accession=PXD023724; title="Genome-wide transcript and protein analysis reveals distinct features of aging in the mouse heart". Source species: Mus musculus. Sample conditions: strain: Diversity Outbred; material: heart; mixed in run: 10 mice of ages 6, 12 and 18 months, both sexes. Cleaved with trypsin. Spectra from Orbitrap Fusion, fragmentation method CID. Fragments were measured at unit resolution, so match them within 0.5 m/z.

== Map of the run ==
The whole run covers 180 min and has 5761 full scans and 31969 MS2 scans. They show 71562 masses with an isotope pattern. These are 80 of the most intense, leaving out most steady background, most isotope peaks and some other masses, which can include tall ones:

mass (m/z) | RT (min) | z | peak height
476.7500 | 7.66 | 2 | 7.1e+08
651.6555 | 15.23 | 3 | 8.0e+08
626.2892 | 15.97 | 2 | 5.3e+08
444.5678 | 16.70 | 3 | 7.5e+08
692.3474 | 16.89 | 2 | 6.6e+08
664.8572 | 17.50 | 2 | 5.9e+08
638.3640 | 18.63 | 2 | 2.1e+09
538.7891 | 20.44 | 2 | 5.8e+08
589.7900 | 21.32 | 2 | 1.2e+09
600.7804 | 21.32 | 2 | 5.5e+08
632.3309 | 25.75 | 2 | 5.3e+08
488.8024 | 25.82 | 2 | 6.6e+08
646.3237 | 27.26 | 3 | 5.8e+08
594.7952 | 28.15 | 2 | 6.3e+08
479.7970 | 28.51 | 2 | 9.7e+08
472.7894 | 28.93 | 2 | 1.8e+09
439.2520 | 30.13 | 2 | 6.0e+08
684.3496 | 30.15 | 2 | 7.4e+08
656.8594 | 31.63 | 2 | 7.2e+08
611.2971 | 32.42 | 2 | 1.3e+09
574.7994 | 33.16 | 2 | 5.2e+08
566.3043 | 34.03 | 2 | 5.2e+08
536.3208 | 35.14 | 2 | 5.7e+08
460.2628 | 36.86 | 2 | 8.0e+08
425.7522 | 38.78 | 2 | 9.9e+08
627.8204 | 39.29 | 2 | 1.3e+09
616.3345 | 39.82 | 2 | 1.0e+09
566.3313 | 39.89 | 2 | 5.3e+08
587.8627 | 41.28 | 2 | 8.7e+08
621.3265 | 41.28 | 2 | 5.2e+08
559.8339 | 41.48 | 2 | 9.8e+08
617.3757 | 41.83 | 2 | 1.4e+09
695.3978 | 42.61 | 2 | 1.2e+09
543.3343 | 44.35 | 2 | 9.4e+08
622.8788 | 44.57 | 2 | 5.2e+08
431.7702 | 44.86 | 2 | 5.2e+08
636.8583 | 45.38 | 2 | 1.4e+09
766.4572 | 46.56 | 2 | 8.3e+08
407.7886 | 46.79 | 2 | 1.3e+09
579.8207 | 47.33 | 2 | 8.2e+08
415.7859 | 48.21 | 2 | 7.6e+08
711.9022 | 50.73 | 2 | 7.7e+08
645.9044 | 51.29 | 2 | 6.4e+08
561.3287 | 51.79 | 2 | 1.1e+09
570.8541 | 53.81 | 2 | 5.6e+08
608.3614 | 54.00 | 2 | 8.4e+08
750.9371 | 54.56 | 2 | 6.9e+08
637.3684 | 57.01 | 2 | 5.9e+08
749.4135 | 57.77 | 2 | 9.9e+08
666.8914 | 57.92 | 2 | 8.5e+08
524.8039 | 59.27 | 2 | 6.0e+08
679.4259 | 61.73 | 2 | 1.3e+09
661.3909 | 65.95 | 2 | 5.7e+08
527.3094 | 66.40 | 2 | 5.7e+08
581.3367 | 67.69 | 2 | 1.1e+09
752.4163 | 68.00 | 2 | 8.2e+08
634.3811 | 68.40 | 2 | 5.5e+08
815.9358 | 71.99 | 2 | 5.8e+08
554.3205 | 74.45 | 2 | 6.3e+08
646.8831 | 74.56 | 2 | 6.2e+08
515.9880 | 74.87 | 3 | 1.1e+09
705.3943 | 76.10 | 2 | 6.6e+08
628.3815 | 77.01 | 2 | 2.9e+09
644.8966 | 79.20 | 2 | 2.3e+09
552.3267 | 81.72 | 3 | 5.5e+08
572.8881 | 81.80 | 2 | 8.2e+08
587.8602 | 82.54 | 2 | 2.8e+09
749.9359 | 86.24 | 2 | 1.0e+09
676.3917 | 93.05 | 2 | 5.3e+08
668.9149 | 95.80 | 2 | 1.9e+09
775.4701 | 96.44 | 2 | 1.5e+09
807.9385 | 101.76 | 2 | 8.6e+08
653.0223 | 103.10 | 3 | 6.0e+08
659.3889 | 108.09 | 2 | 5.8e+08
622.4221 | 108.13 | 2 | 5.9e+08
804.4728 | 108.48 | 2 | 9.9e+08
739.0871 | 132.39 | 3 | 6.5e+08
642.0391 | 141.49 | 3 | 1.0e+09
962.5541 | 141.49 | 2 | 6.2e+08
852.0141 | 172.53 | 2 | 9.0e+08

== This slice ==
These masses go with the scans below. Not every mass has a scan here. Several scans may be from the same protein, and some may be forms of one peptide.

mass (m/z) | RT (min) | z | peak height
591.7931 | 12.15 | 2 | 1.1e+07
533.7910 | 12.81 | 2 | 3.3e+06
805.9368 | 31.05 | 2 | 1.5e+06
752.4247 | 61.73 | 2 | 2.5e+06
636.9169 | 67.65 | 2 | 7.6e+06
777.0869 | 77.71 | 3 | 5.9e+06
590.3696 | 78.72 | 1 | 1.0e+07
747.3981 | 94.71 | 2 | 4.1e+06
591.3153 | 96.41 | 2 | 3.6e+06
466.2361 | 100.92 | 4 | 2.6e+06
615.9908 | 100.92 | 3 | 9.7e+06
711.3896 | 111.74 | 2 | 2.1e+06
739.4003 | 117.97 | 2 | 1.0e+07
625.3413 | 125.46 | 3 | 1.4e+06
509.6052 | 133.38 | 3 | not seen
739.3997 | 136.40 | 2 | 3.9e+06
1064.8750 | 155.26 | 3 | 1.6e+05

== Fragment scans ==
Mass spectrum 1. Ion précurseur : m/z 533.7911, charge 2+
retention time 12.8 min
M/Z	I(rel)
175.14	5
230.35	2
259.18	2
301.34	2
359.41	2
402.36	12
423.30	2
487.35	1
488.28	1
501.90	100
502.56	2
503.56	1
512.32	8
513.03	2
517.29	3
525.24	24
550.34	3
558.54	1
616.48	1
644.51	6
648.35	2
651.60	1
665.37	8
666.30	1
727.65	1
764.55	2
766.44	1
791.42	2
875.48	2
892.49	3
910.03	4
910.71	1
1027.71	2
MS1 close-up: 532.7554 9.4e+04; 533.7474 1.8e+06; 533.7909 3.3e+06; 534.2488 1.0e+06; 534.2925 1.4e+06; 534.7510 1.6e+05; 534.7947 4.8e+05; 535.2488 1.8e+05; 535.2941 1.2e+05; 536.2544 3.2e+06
Putative IDs:
1. (+229.16)-ATIEM(+15.99)TR - 99%
Explained peaks:
ion	m/z
y1	175.14
y2-NH3	259.18
b2	402.36
y3	423.30
b4	644.51
y5	665.37
y5 isotope	666.30
b5	791.42
b6	892.49

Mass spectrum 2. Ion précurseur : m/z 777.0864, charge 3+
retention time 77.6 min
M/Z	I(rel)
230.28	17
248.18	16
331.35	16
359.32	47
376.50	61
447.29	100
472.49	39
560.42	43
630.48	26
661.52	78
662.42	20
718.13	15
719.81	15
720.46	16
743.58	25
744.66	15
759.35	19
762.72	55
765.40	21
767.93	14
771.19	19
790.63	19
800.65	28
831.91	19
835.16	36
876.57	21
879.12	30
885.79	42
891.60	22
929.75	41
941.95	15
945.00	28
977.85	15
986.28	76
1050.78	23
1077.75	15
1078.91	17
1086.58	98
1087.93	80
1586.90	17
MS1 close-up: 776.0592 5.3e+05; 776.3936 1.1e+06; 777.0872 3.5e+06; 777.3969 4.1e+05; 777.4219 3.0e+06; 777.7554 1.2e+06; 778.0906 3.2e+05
Putative IDs:
1. (+229.16)-EITGIGPSTTTETETIAK(+229.16) and a sodium ion in place of a proton (+21.982 Da), position not fixed by the fragments - 90%
Explained peaks:
ion	m/z
a1 or y4²⁺	331.35
b1	359.32
y1	376.50
y2	447.29
b2	472.49
y3	560.42
b4	630.48
y4	661.52
y4 isotope	662.42
b12²⁺	719.81
b5	743.58
b5 isotope	744.66
y12²⁺	765.40
y5	790.63
b6	800.65
b14²⁺	835.16
b15-H2O²⁺	876.57
y15²⁺	879.12
b15²⁺	885.79
y6	891.60
y16²⁺	929.75
b16²⁺	941.95
b17²⁺	977.85
y17²⁺	986.28
y13	1586.90

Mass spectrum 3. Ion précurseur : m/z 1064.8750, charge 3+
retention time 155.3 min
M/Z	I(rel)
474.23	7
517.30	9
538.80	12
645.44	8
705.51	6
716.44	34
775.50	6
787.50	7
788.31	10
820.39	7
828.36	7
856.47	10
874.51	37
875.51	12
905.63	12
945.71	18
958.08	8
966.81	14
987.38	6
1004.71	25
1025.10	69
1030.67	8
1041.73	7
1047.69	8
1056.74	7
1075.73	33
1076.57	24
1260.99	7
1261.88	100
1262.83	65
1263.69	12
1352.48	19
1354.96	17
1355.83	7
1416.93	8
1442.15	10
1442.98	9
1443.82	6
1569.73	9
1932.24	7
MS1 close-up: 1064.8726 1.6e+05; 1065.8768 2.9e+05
Putative IDs:
1. (+229.16)-AGFEAAEVAWPYTESPQALASAAQTAGLR - 90%
Explained peaks:
ion	m/z
y5	517.30
y6	645.44
b5	705.51
y7	716.44
y8	787.50
y9-H2O	856.47
y9	874.51
y9 isotope	875.51
b7	905.63
y10	945.71
y19²⁺	966.81
b8	1004.71
y11-NH3	1041.73
a9	1047.69
b9	1075.73
b9 isotope	1076.57
b10	1261.88
b10 isotope	1262.83
y14	1354.96
y14 isotope	1355.83
y15	1442.15
y15 isotope	1442.98
y19	1932.24

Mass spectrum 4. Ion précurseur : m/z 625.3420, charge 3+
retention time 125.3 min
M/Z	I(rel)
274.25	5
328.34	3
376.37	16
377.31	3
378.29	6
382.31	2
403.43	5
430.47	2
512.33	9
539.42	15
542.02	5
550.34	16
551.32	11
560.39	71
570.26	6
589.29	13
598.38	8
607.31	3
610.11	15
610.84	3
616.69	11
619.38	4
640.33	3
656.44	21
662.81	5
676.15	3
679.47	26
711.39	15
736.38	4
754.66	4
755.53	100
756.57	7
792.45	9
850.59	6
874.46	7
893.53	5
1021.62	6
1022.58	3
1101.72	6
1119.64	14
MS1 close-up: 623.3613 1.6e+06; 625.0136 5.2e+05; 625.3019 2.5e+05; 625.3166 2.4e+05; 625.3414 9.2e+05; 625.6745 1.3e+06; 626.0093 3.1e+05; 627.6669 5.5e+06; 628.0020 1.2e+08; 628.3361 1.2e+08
Putative IDs:
1. (+229.16)-SLPEVPETIEFEVR - 99%
Explained peaks:
ion	m/z
y2	274.25
y3	403.43
b2	430.47
b8²⁺	542.02
y4	550.34
y9²⁺	560.39
b9-H2O²⁺	589.29
b9²⁺	598.38
y10²⁺	610.11
b4	656.44
y5	679.47
b11²⁺	736.38
b5	755.53
b5 isotope	756.57
y6	792.45
b13²⁺	850.59
y7	893.53
y9	1119.64

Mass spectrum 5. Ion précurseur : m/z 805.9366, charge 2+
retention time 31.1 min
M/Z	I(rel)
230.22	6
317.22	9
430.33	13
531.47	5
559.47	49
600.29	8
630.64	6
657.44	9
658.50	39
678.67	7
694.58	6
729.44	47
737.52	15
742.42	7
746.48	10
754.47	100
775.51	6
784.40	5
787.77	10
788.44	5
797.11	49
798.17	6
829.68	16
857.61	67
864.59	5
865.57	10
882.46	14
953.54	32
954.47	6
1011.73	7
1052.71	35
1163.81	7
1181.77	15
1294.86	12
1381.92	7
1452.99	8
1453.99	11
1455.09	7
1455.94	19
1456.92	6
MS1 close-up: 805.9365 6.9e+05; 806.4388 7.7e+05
Putative IDs:
1. (+229.16)-SLEVAQPGPSSGPR - 99%
Explained peaks:
ion	m/z
b1	317.22
b2	430.33
a3	531.47
b3	559.47
y6	600.29
a4	630.64
y7	657.44
b4	658.50
b5	729.44
y8-NH3	737.52
y8	754.47
parent-H2O²⁺	797.11
a6	829.68
b6	857.61
y9-H2O	864.59
y9-NH3	865.57
y9	882.46
y10	953.54
b8	1011.73
y11	1052.71
y12-H2O	1163.81
y12	1181.77
y13	1294.86

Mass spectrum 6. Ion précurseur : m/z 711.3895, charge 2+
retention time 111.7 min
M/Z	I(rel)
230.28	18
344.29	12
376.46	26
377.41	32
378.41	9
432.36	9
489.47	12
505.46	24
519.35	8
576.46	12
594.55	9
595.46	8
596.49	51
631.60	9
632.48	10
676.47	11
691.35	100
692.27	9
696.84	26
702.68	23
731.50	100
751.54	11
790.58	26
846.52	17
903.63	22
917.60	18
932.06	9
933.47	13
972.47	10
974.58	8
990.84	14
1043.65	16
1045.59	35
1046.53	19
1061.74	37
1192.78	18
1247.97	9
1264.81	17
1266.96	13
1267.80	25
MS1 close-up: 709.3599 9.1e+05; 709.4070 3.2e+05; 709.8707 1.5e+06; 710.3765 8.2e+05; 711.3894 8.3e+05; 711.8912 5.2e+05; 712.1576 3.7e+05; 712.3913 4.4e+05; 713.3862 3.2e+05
Putative IDs:
1. (+229.16)-FQADVLSAWR - 99%
Explained peaks:
ion	m/z
y2-NH3	344.29
b1	377.41
b1 isotope	378.41
y3	432.36
b2	505.46
y4	519.35
b3	576.46
y5	632.48
b4	691.35
b4 isotope	692.27
parent-H2O²⁺	702.68
y6	731.50
b5	790.58
y7	846.52
b6	903.63
y8	917.60
b7	990.84
b8-H2O	1043.65
y9	1045.59
y9 isotope	1046.53
b8	1061.74
b9	1247.97

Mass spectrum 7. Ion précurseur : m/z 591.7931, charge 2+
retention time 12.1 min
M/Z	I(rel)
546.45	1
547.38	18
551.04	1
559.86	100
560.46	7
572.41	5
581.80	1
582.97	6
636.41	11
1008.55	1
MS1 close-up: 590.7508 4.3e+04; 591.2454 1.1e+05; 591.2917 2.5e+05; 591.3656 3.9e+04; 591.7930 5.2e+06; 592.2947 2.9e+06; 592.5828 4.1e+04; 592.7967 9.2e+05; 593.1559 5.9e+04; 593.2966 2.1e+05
Putative IDs:
1. (+229.16)-AMDNM(+15.99)TVR - 90%
Explained peaks:
ion	m/z
b3	547.38
parent-H2O²⁺	582.97
y5	636.41
b7	1008.55

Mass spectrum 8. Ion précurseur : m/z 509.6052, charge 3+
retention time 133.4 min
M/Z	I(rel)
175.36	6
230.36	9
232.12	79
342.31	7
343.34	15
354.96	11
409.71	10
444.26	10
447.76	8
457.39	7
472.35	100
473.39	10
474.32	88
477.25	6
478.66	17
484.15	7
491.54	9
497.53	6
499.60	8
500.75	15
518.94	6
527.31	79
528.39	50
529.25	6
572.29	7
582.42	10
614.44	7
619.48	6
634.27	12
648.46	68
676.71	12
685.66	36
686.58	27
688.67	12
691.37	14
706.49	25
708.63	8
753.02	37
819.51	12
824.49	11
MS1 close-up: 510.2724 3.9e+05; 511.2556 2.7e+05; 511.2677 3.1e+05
Putative IDs:
1. (+229.16)-IEFSLPDLEGR and a sodium ion in place of a proton (+21.982 Da), position not fixed by the fragments - 90%
Explained peaks:
ion	m/z
y2	232.12
b1	343.34
y6²⁺	354.96
a2	444.26
b2	472.35
b2 isotope	473.39
y4	474.32
b7²⁺	527.31
b3	619.48
b9²⁺	648.46
b10²⁺	676.71
y6-NH3	691.37
b4	706.49
b5	819.51

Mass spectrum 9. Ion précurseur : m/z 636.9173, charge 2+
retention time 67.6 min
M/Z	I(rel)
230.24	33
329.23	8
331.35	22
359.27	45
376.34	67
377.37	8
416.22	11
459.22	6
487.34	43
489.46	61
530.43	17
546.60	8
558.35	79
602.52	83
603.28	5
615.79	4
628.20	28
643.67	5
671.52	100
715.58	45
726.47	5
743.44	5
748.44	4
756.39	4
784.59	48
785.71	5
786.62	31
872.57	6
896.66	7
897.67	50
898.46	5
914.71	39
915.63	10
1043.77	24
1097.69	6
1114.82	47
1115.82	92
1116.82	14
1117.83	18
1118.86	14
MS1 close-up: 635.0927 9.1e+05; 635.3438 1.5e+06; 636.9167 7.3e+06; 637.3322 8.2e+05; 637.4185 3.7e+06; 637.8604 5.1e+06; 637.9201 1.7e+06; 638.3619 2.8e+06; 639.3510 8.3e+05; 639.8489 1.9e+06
Putative IDs:
1. (+229.16)-EQAILLK(+229.16) - 85%
2. (+229.16)-EQALLIK(+229.16) - 10%
I/L variants: identical fragment masses.
Explained peaks, assuming the first:
ion	m/z
a1	331.35
b1	359.27
y1	376.34
y1 isotope	377.37
a2	459.22
b2	487.34
y2	489.46
a3	530.43
b3	558.35
y3	602.52
parent-H2O²⁺	628.20
b4	671.52
y4	715.58
b5	784.59
b5 isotope	785.71
y5	786.62
y6-H2O	896.66
b6	897.67
y6	914.71
y6 isotope	915.63

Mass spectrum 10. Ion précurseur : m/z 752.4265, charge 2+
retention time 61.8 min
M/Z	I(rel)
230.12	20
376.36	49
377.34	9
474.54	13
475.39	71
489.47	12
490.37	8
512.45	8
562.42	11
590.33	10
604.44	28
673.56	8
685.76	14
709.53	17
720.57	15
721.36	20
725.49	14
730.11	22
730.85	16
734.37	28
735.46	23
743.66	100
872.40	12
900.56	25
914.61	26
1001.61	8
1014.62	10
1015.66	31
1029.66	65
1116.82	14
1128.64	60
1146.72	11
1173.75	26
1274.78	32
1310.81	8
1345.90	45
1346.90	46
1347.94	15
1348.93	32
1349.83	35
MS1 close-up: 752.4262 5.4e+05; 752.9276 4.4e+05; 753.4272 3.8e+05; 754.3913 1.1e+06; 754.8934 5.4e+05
Putative IDs:
1. (+229.16)-TGTTYFEVK(+229.16) - 99%
Explained peaks:
ion	m/z
y1	376.36
y1 isotope	377.34
y2	475.39
b3	489.47
a4	562.42
b4	590.33
y3	604.44
a5	725.49
parent-H2O²⁺	743.66
b6	900.56
y5	914.61
a7	1001.61
y6	1015.66
b7	1029.66
y7	1116.82
b8	1128.64
y8	1173.75

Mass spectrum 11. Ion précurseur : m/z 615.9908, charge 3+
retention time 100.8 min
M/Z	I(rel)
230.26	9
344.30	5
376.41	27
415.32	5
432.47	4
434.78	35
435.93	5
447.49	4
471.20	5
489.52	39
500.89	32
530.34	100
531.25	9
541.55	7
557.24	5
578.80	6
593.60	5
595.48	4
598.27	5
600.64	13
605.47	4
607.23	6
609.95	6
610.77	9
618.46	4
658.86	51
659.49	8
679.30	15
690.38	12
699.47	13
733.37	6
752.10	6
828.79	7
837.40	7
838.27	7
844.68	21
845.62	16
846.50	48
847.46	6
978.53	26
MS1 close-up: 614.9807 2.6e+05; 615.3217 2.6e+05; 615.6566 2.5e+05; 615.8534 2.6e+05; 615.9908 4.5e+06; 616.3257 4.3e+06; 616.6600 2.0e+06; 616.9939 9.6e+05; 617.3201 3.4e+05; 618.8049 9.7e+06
Putative IDs:
1. (+229.16)-NADGYIDLDELK(+229.16) and a sodium ion in place of a proton (+21.982 Da), position not fixed by the fragments - 90%
Explained peaks:
ion	m/z
b1	344.30
y1	376.41
b2	415.32
b6²⁺	432.47
y5²⁺	434.78
y2	489.52
b3	530.34
b3 isotope	531.25
y9²⁺	658.86
b10²⁺	679.30
b5-NH3	733.37
y11²⁺	752.10
b7	978.53

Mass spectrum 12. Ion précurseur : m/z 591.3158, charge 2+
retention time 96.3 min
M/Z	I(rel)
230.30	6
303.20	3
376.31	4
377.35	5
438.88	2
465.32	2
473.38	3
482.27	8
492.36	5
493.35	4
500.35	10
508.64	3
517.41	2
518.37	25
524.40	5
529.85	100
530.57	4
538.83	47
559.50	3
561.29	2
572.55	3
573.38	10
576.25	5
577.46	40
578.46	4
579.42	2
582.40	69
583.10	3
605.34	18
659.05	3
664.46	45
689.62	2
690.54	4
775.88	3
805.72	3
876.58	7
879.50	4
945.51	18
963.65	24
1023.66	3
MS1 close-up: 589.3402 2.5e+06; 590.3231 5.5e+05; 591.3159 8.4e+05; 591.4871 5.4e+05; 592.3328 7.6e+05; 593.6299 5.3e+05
Putative IDs:
1. (+229.16)-FSISPDSLS - 98%
Explained peaks:
ion	m/z
b1	377.35
y5-H2O	500.35
y5	518.37
b3-H2O	559.50
b3	577.46
b3 isotope	578.46
parent-H2O²⁺	582.40
y6	605.34
b4	664.46
b6	876.58
b7-H2O	945.51
b7	963.65

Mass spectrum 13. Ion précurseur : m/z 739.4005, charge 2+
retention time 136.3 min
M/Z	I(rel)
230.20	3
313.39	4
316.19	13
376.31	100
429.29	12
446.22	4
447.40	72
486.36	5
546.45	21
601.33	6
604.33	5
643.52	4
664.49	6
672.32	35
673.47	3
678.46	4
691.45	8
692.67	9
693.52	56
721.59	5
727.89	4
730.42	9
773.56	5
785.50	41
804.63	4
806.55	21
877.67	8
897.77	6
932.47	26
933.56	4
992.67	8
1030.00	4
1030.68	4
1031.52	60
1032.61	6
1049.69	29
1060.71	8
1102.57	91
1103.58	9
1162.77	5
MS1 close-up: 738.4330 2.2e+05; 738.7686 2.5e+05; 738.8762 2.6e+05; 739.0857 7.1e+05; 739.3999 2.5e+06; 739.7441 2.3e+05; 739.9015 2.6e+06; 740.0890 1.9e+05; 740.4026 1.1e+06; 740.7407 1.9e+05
Putative IDs:
1. (+42.01)-AAMLGDAIM(+15.99)VAK(+229.16) - 99%
Explained peaks:
ion	m/z
b3	316.19
y1	376.31
b4	429.29
y2	447.40
b5	486.36
y3	546.45
b6	601.33
b7	672.32
b7 isotope	673.47
y4	693.52
parent-H2O²⁺	730.42
b8	785.50
y5	806.55
y6	877.67
b9	932.47
b9 isotope	933.56
y7	992.67
b10	1031.52
y8	1049.69
b11	1102.57
b11 isotope	1103.58
y9	1162.77

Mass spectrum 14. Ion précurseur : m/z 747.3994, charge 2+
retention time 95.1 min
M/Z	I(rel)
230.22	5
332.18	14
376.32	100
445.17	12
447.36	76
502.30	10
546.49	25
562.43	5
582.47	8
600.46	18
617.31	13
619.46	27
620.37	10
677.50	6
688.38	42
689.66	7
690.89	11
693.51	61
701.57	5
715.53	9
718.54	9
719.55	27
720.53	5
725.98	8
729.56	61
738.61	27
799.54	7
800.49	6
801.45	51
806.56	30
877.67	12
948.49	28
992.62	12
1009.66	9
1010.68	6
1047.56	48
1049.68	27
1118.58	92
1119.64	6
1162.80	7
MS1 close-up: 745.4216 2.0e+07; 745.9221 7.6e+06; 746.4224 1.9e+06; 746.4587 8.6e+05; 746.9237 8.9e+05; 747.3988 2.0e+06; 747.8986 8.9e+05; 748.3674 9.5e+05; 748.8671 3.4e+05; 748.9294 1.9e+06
Compared with scan 13, the neutral mass is about 16.00 Da heavier. Shared peaks include that scan's y2, y3, y4, y5, y6, y7, y8 and y9. Shifted by that mass: that scan's b3 to 332.18, b4 to 445.17, b5 to 502.30, b6 to 617.31, b7 to 688.38.
Putative IDs:
1. (+42.01)-AAM(+15.99)LGDAIM(+15.99)VAK(+229.16) - 99%
Explained peaks:
ion	m/z
b3	332.18
y1	376.32
b4	445.17
y2	447.36
b5	502.30
y3	546.49
b6	617.31
b7	688.38
y11²⁺	690.89
y4	693.51
parent-H2O²⁺	738.61
b8	801.45
y5	806.56
y6	877.67
b9	948.49
y7	992.62
b10	1047.56
y8	1049.68
b11	1118.58
b11 isotope	1119.64
y9	1162.80

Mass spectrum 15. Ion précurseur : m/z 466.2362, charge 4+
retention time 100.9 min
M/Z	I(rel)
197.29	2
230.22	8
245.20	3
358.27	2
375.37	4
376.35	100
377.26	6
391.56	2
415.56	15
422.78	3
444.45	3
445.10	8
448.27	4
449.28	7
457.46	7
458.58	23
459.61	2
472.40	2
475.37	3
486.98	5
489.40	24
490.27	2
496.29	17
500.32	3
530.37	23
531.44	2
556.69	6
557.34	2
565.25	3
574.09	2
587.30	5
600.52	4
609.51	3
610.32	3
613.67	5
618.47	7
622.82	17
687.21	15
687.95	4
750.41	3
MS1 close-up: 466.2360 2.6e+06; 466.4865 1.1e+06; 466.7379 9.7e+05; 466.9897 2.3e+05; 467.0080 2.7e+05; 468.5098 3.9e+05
Relative to scan 11, the neutral mass is about 15.97 Da heavier. Recurring here: that scan's b3, y1 and y2. Shifted by that mass, divided by the ion's charge: scan 11's b10²⁺ to 687.21.
Putative IDs:
1. (+229.16)-NADGYIDLDELK(+229.16), carrying a calcium ion in place of two protons (+37.947 Da) at an undetermined site - 90%
Explained peaks:
ion	m/z
y2²⁺	245.20
y1	376.35
y1 isotope	377.26
y2-NH3	472.40
y2	489.40
y2 isotope	490.27
b3	530.37
b3 isotope	531.44
b4	587.30
y3-H2O	600.52
y3	618.47
b9²⁺	622.82
b10²⁺	687.21
b5	750.41

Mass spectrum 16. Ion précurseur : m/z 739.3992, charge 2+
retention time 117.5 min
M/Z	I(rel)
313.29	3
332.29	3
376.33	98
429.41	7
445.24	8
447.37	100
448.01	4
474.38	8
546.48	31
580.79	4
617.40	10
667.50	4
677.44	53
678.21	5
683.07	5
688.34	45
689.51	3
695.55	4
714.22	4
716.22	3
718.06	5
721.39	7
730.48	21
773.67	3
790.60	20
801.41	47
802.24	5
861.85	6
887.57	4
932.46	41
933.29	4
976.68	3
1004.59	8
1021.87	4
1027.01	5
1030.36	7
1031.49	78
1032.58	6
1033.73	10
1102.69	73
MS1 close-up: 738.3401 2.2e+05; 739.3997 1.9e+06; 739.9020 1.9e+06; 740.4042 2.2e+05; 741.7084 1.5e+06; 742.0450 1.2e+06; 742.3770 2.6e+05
The same precursor as scan 13, but 19 min earlier. A modification may sit on another residue here, which would move the fragments between the two sites. Shared peaks include scan 13's b9, b10, b11, y1, y2 and y3.
Putative IDs:
1. (+42.01)-AAM(+15.99)LGDAIMVAK(+229.16) - 99%
Explained peaks:
ion	m/z
b3	332.29
y1	376.33
y2-H2O	429.41
b4	445.24
y2	447.37
a5	474.38
y3	546.48
b6	617.40
y4	677.44
y11²⁺	683.07
b7	688.34
b7 isotope	689.51
parent-H2O²⁺	730.48
y5	790.60
b8	801.41
b8 isotope	802.24
b9	932.46
b9 isotope	933.29
y7	976.68
b10	1031.49
b10 isotope	1032.58
y8	1033.73
b11	1102.69

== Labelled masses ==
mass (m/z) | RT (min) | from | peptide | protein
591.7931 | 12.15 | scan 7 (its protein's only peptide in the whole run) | (+229.16)-AMDNM(+15.99)TVR | Fdx1 (rests on one peptide)
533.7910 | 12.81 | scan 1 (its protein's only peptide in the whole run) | (+229.16)-ATIEM(+15.99)TR | Oxa1l (rests on one peptide)
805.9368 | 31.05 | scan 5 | (+229.16)-SLEVAQPGPSSGPR | a variant or close relative of Hspg2
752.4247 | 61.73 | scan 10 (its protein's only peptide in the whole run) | (+229.16)-TGTTYFEVK(+229.16) | Expressed sequence AI182371 (A2AS37) (rests on one peptide)
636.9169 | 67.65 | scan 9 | (+229.16)-EQAILLK(+229.16) | C9 (or a close relative)
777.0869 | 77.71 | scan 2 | (+229.16)-EITGIGPSTTTETETIAK(+229.16) + a sodium ion in place of a proton (+21.982 Da) (site open) | Vps26a
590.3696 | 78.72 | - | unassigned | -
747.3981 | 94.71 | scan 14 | (+42.01)-AAM(+15.99)LGDAIM(+15.99)VAK(+229.16) | Coq8a
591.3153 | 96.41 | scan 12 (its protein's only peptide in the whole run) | (+229.16)-FSISPDSLS | Kcnj11 (rests on one peptide)
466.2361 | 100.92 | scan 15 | (+229.16)-NADGYIDLDELK(+229.16) with a calcium ion in place of two protons (+37.947 Da) (unlocalised) | Tnnc1
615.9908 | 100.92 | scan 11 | (+229.16)-NADGYIDLDELK(+229.16) with a sodium ion in place of a proton (+21.982 Da) (unlocalised) | Tnnc1
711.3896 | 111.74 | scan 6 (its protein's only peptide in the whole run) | (+229.16)-FQADVLSAWR | Plvap (rests on one peptide)
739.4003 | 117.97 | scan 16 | (+42.01)-AAM(+15.99)LGDAIMVAK(+229.16) | Coq8a
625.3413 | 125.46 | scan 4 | (+229.16)-SLPEVPETIEFEVR | Hspg2
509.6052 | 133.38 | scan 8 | (+229.16)-IEFSLPDLEGR, carrying a sodium ion in place of a proton (+21.982 Da) at an undetermined site | Psmc2
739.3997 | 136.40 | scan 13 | (+42.01)-AAMLGDAIM(+15.99)VAK(+229.16) | Coq8a
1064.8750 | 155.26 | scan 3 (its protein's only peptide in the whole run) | (+229.16)-AGFEAAEVAWPYTESPQALASAAQTAGLR | Hyi (rests on one peptide)

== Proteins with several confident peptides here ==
- Scans 4 and 5: 2 peptides of Basement membrane-specific heparan sulfate proteoglycan core protein (Hspg2, Q05793) or of its close relatives.